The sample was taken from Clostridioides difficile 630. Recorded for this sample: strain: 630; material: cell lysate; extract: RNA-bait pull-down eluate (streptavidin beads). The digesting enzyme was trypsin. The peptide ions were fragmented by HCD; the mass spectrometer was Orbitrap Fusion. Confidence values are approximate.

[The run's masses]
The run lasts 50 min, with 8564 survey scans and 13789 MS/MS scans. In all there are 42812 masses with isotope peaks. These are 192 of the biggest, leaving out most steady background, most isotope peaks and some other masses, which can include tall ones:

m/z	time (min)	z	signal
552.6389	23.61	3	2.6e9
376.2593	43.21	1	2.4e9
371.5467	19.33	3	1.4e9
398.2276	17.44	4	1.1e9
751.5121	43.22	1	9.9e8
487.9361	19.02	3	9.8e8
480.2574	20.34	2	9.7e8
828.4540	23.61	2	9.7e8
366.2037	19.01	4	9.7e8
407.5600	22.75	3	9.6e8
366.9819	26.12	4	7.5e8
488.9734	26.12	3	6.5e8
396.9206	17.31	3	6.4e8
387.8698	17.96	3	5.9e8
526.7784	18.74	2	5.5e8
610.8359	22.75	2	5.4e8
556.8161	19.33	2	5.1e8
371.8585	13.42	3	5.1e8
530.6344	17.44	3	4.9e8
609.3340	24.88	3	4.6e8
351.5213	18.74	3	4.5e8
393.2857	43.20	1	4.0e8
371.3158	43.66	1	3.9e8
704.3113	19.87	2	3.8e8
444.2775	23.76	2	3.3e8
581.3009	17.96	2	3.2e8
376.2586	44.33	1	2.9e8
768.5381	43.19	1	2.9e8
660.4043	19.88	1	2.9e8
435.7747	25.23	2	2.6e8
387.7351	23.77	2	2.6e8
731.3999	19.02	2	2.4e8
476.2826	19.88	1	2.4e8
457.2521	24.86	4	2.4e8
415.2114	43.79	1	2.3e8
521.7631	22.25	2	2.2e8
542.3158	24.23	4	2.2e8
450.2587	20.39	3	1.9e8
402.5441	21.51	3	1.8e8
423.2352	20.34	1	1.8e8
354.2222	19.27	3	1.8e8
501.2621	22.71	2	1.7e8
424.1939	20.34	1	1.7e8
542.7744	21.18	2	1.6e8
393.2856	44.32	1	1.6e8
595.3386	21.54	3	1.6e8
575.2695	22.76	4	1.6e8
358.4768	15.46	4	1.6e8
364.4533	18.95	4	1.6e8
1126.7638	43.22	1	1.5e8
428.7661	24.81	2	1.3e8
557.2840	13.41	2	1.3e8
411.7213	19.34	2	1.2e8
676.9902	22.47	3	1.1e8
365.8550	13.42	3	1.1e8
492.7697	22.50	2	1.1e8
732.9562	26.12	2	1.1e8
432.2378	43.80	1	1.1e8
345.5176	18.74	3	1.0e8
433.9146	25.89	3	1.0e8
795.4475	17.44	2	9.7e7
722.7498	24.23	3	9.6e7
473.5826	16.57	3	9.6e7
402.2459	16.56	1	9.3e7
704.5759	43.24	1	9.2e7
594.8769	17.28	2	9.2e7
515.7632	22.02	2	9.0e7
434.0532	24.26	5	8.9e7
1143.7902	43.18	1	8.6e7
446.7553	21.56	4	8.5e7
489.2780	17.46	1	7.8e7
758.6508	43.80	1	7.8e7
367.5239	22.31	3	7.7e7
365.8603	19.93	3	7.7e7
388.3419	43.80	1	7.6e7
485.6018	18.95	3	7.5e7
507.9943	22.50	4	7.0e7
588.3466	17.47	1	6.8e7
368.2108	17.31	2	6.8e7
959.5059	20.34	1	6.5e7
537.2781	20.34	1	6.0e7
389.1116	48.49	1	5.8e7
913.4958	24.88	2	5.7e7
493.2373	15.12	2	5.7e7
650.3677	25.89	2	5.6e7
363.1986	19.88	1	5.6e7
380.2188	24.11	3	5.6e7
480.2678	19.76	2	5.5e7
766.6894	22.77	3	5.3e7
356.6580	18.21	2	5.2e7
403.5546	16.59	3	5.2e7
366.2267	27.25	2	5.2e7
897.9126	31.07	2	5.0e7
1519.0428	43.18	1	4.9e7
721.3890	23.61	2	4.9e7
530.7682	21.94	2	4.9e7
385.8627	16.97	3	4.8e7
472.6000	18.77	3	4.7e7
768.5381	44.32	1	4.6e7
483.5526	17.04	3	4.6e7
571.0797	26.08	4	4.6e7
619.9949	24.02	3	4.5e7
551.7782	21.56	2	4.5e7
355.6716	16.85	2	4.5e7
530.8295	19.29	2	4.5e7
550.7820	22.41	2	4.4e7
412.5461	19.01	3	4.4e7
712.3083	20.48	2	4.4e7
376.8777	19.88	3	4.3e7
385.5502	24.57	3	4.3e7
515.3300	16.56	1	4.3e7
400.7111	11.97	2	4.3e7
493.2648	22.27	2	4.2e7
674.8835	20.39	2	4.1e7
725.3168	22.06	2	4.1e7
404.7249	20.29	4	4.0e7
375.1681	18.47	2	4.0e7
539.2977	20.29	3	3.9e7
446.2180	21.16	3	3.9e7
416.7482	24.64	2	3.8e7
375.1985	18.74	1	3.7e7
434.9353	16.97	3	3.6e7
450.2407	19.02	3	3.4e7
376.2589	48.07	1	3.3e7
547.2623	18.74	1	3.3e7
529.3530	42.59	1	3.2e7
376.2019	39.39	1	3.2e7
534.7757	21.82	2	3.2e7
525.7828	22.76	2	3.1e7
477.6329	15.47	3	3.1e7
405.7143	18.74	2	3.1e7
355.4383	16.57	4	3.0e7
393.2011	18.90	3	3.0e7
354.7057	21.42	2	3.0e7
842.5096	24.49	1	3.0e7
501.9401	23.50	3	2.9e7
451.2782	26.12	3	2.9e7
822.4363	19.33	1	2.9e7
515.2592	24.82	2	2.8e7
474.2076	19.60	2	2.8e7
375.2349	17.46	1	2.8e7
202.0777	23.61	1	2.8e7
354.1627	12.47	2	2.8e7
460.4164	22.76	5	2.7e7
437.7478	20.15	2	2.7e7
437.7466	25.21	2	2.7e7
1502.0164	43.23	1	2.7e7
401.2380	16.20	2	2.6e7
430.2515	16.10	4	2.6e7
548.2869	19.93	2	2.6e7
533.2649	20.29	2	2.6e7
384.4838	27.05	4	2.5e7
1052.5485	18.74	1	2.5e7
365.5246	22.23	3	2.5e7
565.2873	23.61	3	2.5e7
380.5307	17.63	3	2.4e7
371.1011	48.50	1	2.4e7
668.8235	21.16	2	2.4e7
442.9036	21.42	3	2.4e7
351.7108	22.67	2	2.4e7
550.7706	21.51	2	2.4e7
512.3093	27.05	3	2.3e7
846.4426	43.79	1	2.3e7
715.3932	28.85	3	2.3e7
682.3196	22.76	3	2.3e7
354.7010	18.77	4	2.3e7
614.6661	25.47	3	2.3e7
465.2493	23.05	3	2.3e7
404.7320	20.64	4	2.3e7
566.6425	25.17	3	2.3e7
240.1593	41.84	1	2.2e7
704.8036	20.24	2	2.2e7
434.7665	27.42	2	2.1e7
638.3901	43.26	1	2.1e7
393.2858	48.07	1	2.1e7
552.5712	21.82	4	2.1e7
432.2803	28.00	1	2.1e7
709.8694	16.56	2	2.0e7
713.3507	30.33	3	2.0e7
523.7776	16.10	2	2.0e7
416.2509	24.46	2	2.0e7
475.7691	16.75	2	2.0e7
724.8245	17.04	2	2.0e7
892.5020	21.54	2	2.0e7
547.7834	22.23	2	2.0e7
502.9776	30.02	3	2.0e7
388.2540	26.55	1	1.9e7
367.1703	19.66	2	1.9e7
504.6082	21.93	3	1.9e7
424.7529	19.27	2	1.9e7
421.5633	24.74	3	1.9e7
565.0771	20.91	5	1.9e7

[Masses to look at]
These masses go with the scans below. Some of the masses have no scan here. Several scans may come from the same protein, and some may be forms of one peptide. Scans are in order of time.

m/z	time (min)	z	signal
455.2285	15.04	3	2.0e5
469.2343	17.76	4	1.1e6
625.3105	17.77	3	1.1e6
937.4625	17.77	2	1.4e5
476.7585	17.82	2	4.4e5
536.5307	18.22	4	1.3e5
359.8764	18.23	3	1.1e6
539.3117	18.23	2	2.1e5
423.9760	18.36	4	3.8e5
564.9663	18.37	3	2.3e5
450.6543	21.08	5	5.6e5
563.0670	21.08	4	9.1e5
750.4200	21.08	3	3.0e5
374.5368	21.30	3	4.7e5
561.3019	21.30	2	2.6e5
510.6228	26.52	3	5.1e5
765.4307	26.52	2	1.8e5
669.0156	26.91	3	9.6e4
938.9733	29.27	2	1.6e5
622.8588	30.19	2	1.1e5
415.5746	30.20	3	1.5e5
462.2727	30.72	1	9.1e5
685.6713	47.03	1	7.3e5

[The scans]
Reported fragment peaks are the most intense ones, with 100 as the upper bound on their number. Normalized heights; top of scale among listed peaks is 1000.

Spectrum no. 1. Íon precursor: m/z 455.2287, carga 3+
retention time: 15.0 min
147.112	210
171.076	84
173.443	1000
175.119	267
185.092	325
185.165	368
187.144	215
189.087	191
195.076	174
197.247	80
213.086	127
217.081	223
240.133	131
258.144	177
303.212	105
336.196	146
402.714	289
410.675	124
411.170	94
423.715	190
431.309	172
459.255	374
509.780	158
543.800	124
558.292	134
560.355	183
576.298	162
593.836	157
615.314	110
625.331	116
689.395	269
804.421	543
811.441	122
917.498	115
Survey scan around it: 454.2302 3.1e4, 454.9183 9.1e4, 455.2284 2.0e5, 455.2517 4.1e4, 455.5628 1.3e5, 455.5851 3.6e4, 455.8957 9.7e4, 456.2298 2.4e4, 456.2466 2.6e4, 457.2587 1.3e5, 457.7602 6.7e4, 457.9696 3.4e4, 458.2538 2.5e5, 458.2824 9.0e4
Best candidate: ETDTLDEEKKR
Probability correct: 99%
Also possible: none in contention
From: Selenocysteine-specific elongation factor (selB, Q182I0)
Assigned peaks: 175.119 [y1]; 213.086 [b2-H2O]; 303.212 [y2]; 336.196 [y5-H2O++]; 402.714 [y6++]; 431.309 [y3]; 459.255 [y7++]; 509.780 [y8++]; 558.292 [y9-H2O++]; 560.355 [y4]; 689.395 [y5]; 804.421 [y6]; 917.498 [y7]

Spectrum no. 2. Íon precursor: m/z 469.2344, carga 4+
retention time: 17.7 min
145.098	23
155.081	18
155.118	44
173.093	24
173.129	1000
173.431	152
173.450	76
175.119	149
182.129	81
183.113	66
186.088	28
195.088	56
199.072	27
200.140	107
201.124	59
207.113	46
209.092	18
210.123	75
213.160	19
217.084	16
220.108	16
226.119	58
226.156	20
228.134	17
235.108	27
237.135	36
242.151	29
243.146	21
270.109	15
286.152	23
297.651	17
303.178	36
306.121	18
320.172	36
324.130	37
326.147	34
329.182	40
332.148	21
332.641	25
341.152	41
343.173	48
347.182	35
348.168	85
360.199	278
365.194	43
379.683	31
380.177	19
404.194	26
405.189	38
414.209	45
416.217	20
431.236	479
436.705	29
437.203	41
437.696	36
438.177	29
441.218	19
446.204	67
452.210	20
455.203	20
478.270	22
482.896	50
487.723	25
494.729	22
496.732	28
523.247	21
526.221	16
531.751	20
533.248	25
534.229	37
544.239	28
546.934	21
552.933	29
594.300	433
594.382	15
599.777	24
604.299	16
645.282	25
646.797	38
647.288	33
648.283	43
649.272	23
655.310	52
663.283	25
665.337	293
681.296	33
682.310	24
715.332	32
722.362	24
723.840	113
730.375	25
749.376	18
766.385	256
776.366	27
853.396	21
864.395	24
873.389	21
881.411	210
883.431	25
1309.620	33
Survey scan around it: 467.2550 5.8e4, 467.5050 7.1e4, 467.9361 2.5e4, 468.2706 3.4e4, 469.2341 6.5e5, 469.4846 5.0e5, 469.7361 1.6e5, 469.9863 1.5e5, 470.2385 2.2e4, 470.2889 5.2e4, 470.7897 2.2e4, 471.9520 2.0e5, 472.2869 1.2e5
Best candidate: SIQVHGENKDTAYAGQR
Probability correct: 99%
Also possible: none in contention
From: Selenocysteine-specific elongation factor (selB, Q182I0)
Assigned peaks: 145.098 [internal TA-CO]; 155.081 [internal TA-H2O]; 173.093 [internal TA]; 173.129 [a2]; 175.119 [y1]; 183.113 [b2-H2O]; 186.088 [internal GQ]; 195.088 [internal HG]; 199.072 [internal DT-H2O]; 200.140 [internal QV-CO]; 201.124 [b2]; 207.113 [internal AY-CO]; 217.084 [internal DT]; 228.134 [internal QV]; 235.108 [internal AY]; 237.135 [internal VH]; 242.151 [internal IQ]; 243.146 [internal NK]; 286.152 [y2-NH3]; 297.651 [y5++]; 303.178 [y2]; 306.121 [internal HGE-H2O]; 324.130 [internal HGE]; 329.182 [b3]; 343.173 [y3-NH3]; 360.199 [y3]; 365.194 [internal QVH]; 414.209 [y4-NH3]; 416.217 [internal KDTA]; 431.236 [y4]; 438.177 [internal HGEN]; 482.896 [y13+++]; 594.300 [y5]; 646.797 [y12-NH3++]; 655.310 [y12++]; 665.337 [y6]; 715.332 [y13-NH3++]; 723.840 [y13++]; 766.385 [y7]; 881.411 [y8]; 1309.620 [y12]

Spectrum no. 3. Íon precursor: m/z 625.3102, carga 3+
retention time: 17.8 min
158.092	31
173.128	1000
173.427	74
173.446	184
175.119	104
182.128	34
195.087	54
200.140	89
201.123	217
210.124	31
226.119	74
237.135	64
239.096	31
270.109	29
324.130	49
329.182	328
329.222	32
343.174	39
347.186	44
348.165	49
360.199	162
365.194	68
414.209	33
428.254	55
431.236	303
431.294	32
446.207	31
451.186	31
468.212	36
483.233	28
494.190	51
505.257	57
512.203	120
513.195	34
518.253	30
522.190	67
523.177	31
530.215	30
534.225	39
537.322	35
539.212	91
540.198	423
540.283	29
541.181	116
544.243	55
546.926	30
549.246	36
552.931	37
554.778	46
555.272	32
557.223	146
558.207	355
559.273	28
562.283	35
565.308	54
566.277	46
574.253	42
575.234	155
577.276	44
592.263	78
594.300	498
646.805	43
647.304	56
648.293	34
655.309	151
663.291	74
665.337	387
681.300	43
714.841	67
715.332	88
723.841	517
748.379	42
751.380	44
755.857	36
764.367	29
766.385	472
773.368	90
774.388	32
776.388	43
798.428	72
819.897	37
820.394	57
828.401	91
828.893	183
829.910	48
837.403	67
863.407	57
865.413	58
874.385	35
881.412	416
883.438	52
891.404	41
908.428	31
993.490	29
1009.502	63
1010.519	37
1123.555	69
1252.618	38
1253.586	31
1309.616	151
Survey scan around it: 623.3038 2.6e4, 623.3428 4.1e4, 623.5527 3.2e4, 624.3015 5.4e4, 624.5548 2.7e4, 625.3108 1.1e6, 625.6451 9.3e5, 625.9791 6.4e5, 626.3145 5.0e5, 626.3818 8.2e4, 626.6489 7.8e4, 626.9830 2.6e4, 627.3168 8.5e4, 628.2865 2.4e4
The same neutral mass as scan 2, at another charge and at about the same time. Shared peaks include scan 2's y4, y5, y6, y7, y8, y12, y12++ and y13++.
Best candidate: SIQVHGENKDTAYAGQR
Probability correct: 99%
Also possible: none in contention
From: Selenocysteine-specific elongation factor (selB, Q182I0)
Assigned peaks: 158.092 [y1-NH3]; 173.128 [a2]; 175.119 [y1]; 195.087 [internal HG]; 201.123 [b2]; 237.135 [internal VH]; 324.130 [internal HGE]; 329.182 [b3]; 343.174 [y3-NH3]; 360.199 [y3]; 365.194 [internal QVH]; 414.209 [y4-NH3]; 428.254 [b4]; 431.236 [y4]; 451.186 [internal DTAY]; 505.257 [y9++]; 554.778 [b10++]; 562.283 [y10++]; 565.308 [b5]; 577.276 [y5-NH3]; 594.300 [y5]; 655.309 [y12++]; 665.337 [y6]; 714.841 [y13-H2O++]; 715.332 [y13-NH3++]; 723.841 [y13++]; 748.379 [y7-H2O]; 751.380 [b7]; 764.367 [y14-H2O++]; 766.385 [y7]; 773.368 [y14++]; 828.401 [y15-H2O++]; 828.893 [y15-NH3++]; 837.403 [y15++]; 863.407 [y8-H2O]; 865.413 [b8]; 881.412 [y8]; 1009.502 [y9]; 1123.555 [y10]; 1309.616 [y12]

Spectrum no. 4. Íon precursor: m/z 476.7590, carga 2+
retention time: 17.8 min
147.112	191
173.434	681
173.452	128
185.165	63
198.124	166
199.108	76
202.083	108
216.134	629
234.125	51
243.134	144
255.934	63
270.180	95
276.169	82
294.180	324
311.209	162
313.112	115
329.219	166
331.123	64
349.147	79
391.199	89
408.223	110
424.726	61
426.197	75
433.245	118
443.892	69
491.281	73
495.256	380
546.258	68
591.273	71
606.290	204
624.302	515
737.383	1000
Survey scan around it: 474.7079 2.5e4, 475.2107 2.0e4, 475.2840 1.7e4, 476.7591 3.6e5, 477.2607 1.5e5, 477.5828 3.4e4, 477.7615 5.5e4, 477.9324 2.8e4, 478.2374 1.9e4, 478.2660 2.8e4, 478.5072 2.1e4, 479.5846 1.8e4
Best candidate: SKIESNFK
Probability correct: 99%
Also possible: none in contention
From: Selenocysteine-specific elongation factor (selB, Q182I0)
Assigned peaks: 147.112 [y1]; 198.124 [b2-H2O]; 199.108 [b2-NH3]; 202.083 [internal SN]; 216.134 [b2]; 243.134 [internal IE]; 276.169 [y2-H2O]; 294.180 [y2]; 311.209 [b3-H2O]; 313.112 [internal ESN-H2O]; 329.219 [b3]; 331.123 [internal ESN]; 391.199 [y3-NH3]; 408.223 [y3]; 424.726 [y7-NH3++]; 433.245 [y7++]; 495.256 [y4]; 606.290 [y5-H2O]; 624.302 [y5]; 737.383 [y6]

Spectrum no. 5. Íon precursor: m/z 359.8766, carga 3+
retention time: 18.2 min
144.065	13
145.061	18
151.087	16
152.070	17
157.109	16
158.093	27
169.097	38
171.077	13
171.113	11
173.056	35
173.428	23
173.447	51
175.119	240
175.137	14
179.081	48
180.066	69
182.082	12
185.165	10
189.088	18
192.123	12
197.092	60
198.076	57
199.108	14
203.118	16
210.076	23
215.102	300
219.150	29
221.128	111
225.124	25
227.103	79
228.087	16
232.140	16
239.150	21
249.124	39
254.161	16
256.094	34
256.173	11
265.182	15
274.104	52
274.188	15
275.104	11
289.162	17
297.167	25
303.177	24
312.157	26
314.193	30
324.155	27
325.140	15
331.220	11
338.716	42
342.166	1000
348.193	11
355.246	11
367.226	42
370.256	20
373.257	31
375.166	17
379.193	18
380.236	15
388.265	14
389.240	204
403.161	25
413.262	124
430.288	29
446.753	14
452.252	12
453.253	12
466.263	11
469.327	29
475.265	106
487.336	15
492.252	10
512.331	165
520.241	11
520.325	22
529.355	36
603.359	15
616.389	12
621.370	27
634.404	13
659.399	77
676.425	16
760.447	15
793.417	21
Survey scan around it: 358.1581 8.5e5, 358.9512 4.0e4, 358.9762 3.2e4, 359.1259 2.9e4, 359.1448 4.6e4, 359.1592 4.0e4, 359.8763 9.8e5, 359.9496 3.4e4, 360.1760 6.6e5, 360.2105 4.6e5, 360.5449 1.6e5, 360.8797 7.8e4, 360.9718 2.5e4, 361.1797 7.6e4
Best candidate: KGDTFVVRR
Probability correct: 99%
Also possible: none in contention
From: Selenocysteine-specific elongation factor (selB, Q182I0)
Assigned peaks: 157.109 [y1-H2O]; 158.093 [y1-NH3]; 169.097 [b2-NH3]; 175.119 [y1]; 256.094 [internal GDT-H2O]; 265.182 [y4++]; 274.104 [internal GDT]; 314.193 [y2-NH3]; 331.220 [y2]; 338.716 [y5++]; 348.193 [internal TFV]; 355.246 [internal VVR]; 380.236 [y6-H2O++]; 389.240 [y6++]; 413.262 [y3-NH3]; 430.288 [y3]; 446.753 [y7++]; 452.252 [b8++]; 466.263 [y8-H2O++]; 475.265 [y8++]; 512.331 [y4-NH3]; 529.355 [y4]; 659.399 [y5-NH3]; 676.425 [y5]; 760.447 [y6-NH3]

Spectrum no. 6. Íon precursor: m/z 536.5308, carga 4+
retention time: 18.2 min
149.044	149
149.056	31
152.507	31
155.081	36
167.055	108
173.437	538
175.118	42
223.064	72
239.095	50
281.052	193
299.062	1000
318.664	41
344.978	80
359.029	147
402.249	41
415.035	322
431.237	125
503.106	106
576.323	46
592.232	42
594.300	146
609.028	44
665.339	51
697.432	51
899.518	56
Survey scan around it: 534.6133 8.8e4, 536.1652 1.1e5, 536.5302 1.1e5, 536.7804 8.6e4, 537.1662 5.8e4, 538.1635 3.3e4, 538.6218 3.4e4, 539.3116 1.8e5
Against scan 3, this peptide measures about 269.19 Da heavier. The peaks in common include scan 3's y1, y4, y5 and y6. Moved by the same mass: scan 3's b4 to 697.432 (b6 here).
Best candidate: IRSIQVHGENKDTAYAGQR
Probability correct: 90%
Also possible: none in contention
From: Selenocysteine-specific elongation factor (selB, Q182I0)
Assigned peaks: 175.118 [y1]; 431.237 [y4]; 594.300 [y5]; 665.339 [y6]; 697.432 [b6]

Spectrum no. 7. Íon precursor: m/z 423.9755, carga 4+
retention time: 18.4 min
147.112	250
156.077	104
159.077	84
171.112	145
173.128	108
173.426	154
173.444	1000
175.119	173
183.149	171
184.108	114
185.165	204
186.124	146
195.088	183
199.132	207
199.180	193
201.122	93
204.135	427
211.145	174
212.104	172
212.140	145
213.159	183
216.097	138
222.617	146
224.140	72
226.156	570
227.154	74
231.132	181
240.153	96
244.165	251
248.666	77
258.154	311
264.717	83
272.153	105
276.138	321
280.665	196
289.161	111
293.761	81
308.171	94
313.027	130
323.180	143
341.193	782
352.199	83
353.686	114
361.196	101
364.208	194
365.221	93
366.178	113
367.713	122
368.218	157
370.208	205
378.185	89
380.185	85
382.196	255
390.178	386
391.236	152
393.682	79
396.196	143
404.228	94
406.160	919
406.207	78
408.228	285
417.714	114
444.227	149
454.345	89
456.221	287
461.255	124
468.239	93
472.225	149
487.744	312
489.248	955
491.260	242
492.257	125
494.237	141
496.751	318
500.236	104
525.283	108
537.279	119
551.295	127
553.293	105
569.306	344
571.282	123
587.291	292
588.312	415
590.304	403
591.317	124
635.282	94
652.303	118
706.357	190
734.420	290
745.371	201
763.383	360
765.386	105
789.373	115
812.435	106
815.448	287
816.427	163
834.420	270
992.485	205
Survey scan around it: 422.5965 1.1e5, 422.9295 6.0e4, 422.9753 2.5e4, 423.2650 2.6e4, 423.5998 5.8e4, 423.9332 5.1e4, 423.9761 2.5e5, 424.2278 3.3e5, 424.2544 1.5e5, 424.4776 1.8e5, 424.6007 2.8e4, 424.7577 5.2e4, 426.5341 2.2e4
Best candidate: M[+15.9949]KNVVIGTAGHIDHGK
Probability correct: 99%
Also possible: none in contention
From: Selenocysteine-specific elongation factor (selB, Q182I0)
Assigned peaks: 147.112 [y1]; 186.124 [y2-H2O]; 204.135 [y2]; 212.140 [b2-CH4SO]; 276.138 [b2]; 308.171 [internal GHI]; 323.180 [y3-H2O]; 341.193 [y3]; 353.686 [y6++]; 366.178 [internal HID]; 382.196 [y7++]; 390.178 [b3]; 417.714 [y8++]; 456.221 [y4]; 461.255 [a4]; 468.239 [y9++]; 472.225 [b4-NH3]; 487.744 [y10-H2O++]; 489.248 [b4]; 496.751 [y10++]; 551.295 [y5-H2O]; 553.293 [y11++]; 569.306 [y5]; 571.282 [b5-NH3]; 588.312 [b5]; 706.357 [y6]; 745.371 [b14++]; 763.383 [y7]; 765.386 [b15-NH3++]; 834.420 [y8]; 992.485 [y10]

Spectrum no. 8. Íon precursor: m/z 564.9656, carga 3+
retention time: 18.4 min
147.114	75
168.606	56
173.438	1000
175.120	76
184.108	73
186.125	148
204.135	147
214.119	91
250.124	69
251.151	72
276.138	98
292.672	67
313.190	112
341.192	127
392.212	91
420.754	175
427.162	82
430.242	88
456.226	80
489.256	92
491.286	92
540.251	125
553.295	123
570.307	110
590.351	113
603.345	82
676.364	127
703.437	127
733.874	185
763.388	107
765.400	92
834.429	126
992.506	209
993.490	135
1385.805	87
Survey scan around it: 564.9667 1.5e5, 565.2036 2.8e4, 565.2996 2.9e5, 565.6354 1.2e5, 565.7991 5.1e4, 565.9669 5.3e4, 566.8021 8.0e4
Same neutral mass as scan 7, in a different charge state and at about the same time. Recurring here: scan 7's y1, y2, y3, y4, y7, y8, y10 and y11++.
Best candidate: M[+15.9949]KNVVIGTAGHIDHGK
Probability correct: 99%
Also possible: none in contention
From: Selenocysteine-specific elongation factor (selB, Q182I0)
Assigned peaks: 147.114 [y1]; 186.125 [y2-H2O]; 204.135 [y2]; 276.138 [b2]; 313.190 [internal NVV]; 341.192 [y3]; 430.242 [b8++]; 456.226 [y4]; 489.256 [b4]; 553.295 [y11++]; 570.307 [b5-H2O]; 763.388 [y7]; 765.400 [b15-NH3++]; 834.429 [y8]; 992.506 [y10]

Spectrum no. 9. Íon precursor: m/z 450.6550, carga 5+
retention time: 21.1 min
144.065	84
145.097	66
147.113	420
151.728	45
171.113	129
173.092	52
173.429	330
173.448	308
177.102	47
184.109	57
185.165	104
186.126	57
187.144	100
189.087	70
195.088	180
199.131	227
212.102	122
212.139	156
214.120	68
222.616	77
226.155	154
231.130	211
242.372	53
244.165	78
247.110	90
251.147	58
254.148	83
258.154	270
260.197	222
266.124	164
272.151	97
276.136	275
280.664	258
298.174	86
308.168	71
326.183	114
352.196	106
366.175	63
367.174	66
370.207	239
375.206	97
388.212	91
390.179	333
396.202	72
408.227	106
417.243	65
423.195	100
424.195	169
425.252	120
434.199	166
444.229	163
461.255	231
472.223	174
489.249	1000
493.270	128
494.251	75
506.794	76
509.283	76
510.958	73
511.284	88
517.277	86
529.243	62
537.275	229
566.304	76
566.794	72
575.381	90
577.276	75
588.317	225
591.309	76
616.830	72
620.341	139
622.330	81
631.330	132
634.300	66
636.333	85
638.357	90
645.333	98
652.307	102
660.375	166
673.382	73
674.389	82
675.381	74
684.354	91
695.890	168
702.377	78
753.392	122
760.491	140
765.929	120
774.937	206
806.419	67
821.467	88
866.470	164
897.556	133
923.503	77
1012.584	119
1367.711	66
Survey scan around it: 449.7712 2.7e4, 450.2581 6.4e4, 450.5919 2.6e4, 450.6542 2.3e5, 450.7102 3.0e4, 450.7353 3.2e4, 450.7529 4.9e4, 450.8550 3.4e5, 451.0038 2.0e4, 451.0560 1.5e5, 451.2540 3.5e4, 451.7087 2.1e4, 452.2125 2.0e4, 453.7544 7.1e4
Against scan 8, the neutral mass is about 556.36 Da heavier. Recurring here: scan 8's b2, b4 and y1. Shifted by that mass: that scan's y2 to 760.491 (y7 here), y3 to 897.556 (y8 here), y4 to 1012.584 (y9 here).
Best candidate: M[+15.9949]KNVVIGTAGHIDHGKTTLIK
Probability correct: 99%
Also possible: none in contention
From: Selenocysteine-specific elongation factor (selB, Q182I0)
Assigned peaks: 147.113 [y1]; 187.144 [y3++]; 212.139 [b2-CH4SO]; 260.197 [y2]; 266.124 [internal AGH]; 276.136 [b2]; 326.183 [b3-CH4SO]; 366.175 [internal HID]; 367.174 [internal TAGH]; 390.179 [b3]; 423.195 [internal GHID]; 425.252 [b4-CH4SO]; 461.255 [a4]; 472.223 [b4-NH3]; 489.249 [b4]; 506.794 [y9++]; 575.381 [y5]; 588.317 [b5]; 660.375 [y12++]; 695.890 [y13++]; 760.491 [y7]; 765.929 [y15-H2O++]; 774.937 [y15++]; 897.556 [y8]; 1012.584 [y9]

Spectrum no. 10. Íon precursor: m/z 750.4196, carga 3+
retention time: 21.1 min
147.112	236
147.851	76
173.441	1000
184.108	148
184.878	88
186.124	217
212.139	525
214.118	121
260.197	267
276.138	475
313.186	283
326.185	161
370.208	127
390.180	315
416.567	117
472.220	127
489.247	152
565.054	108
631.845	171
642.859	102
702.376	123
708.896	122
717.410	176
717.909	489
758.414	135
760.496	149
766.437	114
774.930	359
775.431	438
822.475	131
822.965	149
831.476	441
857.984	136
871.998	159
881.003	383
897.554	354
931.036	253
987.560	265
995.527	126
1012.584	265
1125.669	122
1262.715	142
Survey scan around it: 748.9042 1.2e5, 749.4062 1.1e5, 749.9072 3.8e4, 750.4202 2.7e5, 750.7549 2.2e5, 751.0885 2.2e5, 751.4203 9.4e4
Same neutral mass as scan 9, in a different charge state and at about the same time. Shared peaks include scan 9's b3, b4, y1, y2, y7, y8, y9 and y15++.
Best candidate: M[+15.9949]KNVVIGTAGHIDHGKTTLIK
Probability correct: 99%
Also possible: none in contention
From: Selenocysteine-specific elongation factor (selB, Q182I0)
Assigned peaks: 147.112 [y1]; 186.124 [internal GK]; 212.139 [b2-CH4SO]; 214.118 [internal NV]; 260.197 [y2]; 276.138 [b2]; 313.186 [internal NVV]; 326.185 [b3-CH4SO]; 390.180 [b3]; 472.220 [b4-NH3]; 489.247 [b4]; 758.414 [b7]; 760.496 [y7]; 774.930 [y15++]; 775.431 [y15++ iso1]; 822.475 [y16-H2O++]; 822.965 [y16-NH3++]; 831.476 [y16++]; 871.998 [y17-H2O++]; 881.003 [y17++]; 897.554 [y8]; 987.560 [y19++]; 995.527 [b19++]; 1012.584 [y9]; 1125.669 [y10]; 1262.715 [y11]

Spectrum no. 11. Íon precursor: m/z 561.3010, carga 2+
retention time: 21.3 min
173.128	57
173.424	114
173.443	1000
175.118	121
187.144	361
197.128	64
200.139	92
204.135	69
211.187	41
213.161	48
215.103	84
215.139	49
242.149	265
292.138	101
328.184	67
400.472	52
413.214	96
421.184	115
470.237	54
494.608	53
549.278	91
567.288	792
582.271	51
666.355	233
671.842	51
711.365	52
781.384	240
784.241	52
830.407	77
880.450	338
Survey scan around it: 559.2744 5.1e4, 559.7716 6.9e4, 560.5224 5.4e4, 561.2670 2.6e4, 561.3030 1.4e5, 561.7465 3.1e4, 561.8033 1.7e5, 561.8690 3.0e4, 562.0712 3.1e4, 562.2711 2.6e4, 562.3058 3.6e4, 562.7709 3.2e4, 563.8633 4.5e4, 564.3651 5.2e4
Best candidate: AGIVDVPGHEK
Probability correct: 99%
Also possible: none in contention
From: Selenocysteine-specific elongation factor (selB, Q182I0)
Assigned peaks: 197.128 [internal VP]; 213.161 [internal IV]; 215.103 [internal VD]; 242.149 [b3]; 292.138 [internal PGH]; 328.184 [internal IVD]; 413.214 [y3]; 421.184 [internal PGHE]; 470.237 [y4]; 549.278 [y5-H2O]; 567.288 [y5]; 666.355 [y6]; 781.384 [y7]; 880.450 [y8]

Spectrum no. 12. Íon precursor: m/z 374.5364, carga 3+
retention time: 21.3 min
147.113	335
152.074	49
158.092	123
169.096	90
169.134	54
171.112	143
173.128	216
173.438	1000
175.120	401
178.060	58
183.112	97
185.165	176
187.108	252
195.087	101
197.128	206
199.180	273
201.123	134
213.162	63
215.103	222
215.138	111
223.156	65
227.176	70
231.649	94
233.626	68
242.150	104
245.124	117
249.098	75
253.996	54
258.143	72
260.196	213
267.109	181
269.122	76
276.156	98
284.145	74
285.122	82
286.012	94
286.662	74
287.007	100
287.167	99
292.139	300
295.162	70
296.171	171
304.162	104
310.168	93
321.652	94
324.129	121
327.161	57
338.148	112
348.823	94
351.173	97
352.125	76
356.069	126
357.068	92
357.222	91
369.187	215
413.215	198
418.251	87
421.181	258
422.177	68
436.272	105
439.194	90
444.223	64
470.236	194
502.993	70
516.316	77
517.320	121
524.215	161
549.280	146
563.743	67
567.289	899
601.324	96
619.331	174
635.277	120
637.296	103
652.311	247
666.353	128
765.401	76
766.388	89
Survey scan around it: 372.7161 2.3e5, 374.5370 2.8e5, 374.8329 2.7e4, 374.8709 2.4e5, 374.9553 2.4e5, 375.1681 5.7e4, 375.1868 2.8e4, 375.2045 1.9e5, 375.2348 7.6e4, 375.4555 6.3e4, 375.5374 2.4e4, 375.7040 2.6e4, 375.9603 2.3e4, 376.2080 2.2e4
Same neutral mass as scan 11, in a different charge state and at about the same time. Shared peaks include scan 11's b3, y3, y4, y5 and y6.
Best candidate: AGIVDVPGHEK
Probability correct: 99%
Also possible: none in contention
From: Selenocysteine-specific elongation factor (selB, Q182I0)
Assigned peaks: 147.113 [y1]; 242.150 [b3]; 258.143 [y2-H2O]; 276.156 [y2]; 284.145 [y5++]; 413.215 [y3]; 470.236 [y4]; 549.280 [y5-H2O]; 567.289 [y5]; 666.353 [y6]

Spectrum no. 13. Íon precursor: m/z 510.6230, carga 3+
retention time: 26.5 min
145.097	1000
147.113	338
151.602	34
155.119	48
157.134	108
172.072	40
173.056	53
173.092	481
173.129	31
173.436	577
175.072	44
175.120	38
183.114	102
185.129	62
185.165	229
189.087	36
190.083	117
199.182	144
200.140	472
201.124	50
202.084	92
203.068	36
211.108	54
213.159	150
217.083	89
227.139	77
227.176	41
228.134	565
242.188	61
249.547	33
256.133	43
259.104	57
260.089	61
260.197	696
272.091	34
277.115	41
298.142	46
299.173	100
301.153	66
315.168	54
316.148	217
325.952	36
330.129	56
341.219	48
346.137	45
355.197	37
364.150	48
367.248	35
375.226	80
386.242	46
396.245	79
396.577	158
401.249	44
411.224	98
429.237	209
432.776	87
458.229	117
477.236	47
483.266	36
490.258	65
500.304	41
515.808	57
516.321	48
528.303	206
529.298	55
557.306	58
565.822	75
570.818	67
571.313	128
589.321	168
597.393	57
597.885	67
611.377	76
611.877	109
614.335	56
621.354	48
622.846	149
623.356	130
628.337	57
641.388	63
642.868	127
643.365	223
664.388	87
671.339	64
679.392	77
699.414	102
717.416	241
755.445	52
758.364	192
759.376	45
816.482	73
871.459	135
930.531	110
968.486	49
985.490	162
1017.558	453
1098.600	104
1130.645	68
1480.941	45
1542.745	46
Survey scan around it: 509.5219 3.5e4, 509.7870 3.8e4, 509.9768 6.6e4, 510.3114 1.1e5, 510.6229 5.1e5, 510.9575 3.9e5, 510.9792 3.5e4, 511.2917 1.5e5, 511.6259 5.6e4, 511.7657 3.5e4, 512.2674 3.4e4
Best candidate: TAINISNVKVDDIK
Probability correct: 99%
Also possible: none in contention
From: Selenocysteine-specific elongation factor (selB, Q182I0)
Assigned peaks: 145.097 [a2]; 147.113 [y1]; 173.092 [b2]; 242.188 [y2-H2O]; 260.197 [y2]; 299.173 [internal AIN]; 301.153 [internal SNV]; 315.168 [internal NIS]; 330.129 [internal VDD]; 341.219 [internal INI]; 375.226 [y3]; 458.229 [internal KVDD]; 490.258 [y4]; 557.306 [y10-NH3++]; 565.822 [y10++]; 571.313 [y5-H2O]; 589.321 [y5]; 614.335 [y11-NH3++]; 622.846 [y11++]; 679.392 [y12++]; 699.414 [y6-H2O]; 717.416 [y6]; 816.482 [y7]; 930.531 [y8]; 1017.558 [y9]; 1130.645 [y10]

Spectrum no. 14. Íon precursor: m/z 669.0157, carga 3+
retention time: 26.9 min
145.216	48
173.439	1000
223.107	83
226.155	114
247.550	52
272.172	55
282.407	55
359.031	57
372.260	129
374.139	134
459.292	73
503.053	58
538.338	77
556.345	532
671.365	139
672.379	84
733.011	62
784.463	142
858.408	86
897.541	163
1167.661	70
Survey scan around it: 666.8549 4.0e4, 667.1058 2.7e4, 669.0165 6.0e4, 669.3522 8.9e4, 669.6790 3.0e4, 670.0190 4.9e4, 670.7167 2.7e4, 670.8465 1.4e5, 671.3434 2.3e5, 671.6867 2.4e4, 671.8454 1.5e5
Best candidate: YSPM[+15.9949]ETIGGGVIIDPSPKK
Probability correct: 90%
Also possible: none in contention
From: Selenocysteine-specific elongation factor (selB, Q182I0)
Assigned peaks: 223.107 [a2]; 226.155 [internal PK]; 372.260 [y3]; 374.139 [internal PM[+15.9949]E]; 459.292 [y4]; 538.338 [y5-H2O]; 556.345 [y5]; 671.365 [y6]; 784.463 [y7]; 897.541 [y8]; 1167.661 [y12]

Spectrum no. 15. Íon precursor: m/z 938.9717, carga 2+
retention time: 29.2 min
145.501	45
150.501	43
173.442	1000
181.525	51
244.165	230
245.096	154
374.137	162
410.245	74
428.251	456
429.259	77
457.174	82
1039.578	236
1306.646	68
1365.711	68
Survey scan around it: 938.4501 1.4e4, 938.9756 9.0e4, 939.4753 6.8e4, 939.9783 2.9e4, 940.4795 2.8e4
Relative to scan 14, this peptide measures about 128.10 Da lighter. Moved by the same mass: scan 14's y3 to 244.165 (y2 here), y5 to 428.251 (y4 here), y12 to 1039.578 (y11 here).
Best candidate: YSPM[+15.9949]ETIGGGVIIDPSPK
Probability correct: 60%
Also possible: none in contention
From: Selenocysteine-specific elongation factor (selB, Q182I0), if the peptide is right
Assigned peaks: 244.165 [y2]; 374.137 [internal PM[+15.9949]E]; 410.245 [y4-H2O]; 428.251 [y4]; 1039.578 [y11]; 1365.711 [y14-NH3]

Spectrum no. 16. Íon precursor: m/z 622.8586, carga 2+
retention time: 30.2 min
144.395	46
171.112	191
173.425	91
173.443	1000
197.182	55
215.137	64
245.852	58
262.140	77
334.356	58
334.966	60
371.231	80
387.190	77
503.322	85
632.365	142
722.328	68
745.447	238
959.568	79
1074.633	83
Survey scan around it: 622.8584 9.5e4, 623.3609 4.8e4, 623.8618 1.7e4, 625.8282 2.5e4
Best candidate: GIDTLIEKIDK
Probability correct: 99%
Also possible: none in contention
From: Selenocysteine-specific elongation factor (selB, Q182I0)
Assigned peaks: 171.112 [b2]; 262.140 [y2]; 371.231 [internal IEK]; 387.190 [b4]; 503.322 [y4]; 632.365 [y5]; 745.447 [y6]; 959.568 [y8]

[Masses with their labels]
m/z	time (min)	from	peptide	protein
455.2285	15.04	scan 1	ETDTLDEEKKR	selB
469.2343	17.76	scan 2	SIQVHGENKDTAYAGQR	selB
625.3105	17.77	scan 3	SIQVHGENKDTAYAGQR	selB
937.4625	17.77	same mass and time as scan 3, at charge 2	SIQVHGENKDTAYAGQR	selB
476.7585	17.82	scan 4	SKIESNFK	selB
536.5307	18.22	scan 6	IRSIQVHGENKDTAYAGQR	selB
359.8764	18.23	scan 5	KGDTFVVRR	selB
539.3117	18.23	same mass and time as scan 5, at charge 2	KGDTFVVRR	selB
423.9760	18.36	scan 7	M[+15.9949]KNVVIGTAGHIDHGK	selB
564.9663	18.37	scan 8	M[+15.9949]KNVVIGTAGHIDHGK	selB
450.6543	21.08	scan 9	M[+15.9949]KNVVIGTAGHIDHGKTTLIK	selB
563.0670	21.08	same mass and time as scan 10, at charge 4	M[+15.9949]KNVVIGTAGHIDHGKTTLIK	selB
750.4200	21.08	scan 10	M[+15.9949]KNVVIGTAGHIDHGKTTLIK	selB
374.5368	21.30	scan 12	AGIVDVPGHEK	selB
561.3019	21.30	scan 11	AGIVDVPGHEK	selB
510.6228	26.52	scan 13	TAINISNVKVDDIK	selB
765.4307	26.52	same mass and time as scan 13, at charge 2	TAINISNVKVDDIK	selB
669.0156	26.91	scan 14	YSPM[+15.9949]ETIGGGVIIDPSPKK	selB
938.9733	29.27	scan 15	YSPM[+15.9949]ETIGGGVIIDPSPK (uncertain)	selB, if the peptide is right
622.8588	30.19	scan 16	GIDTLIEKIDK	selB
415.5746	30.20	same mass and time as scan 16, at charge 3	GIDTLIEKIDK	selB
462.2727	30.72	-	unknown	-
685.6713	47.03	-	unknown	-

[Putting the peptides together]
- Scans 1, 2, 3, 4, 5, 6, 7, 8, 9, 10, 11, 12, 13, 14 and 16: 11 peptides of Selenocysteine-specific elongation factor (selB, Q182I0). These scans cover residues 1-21, 27-37, 56-66, 156-166, 223-255, 333-360 and 469-476 of its 627 residues. Scan 15 may belong here too.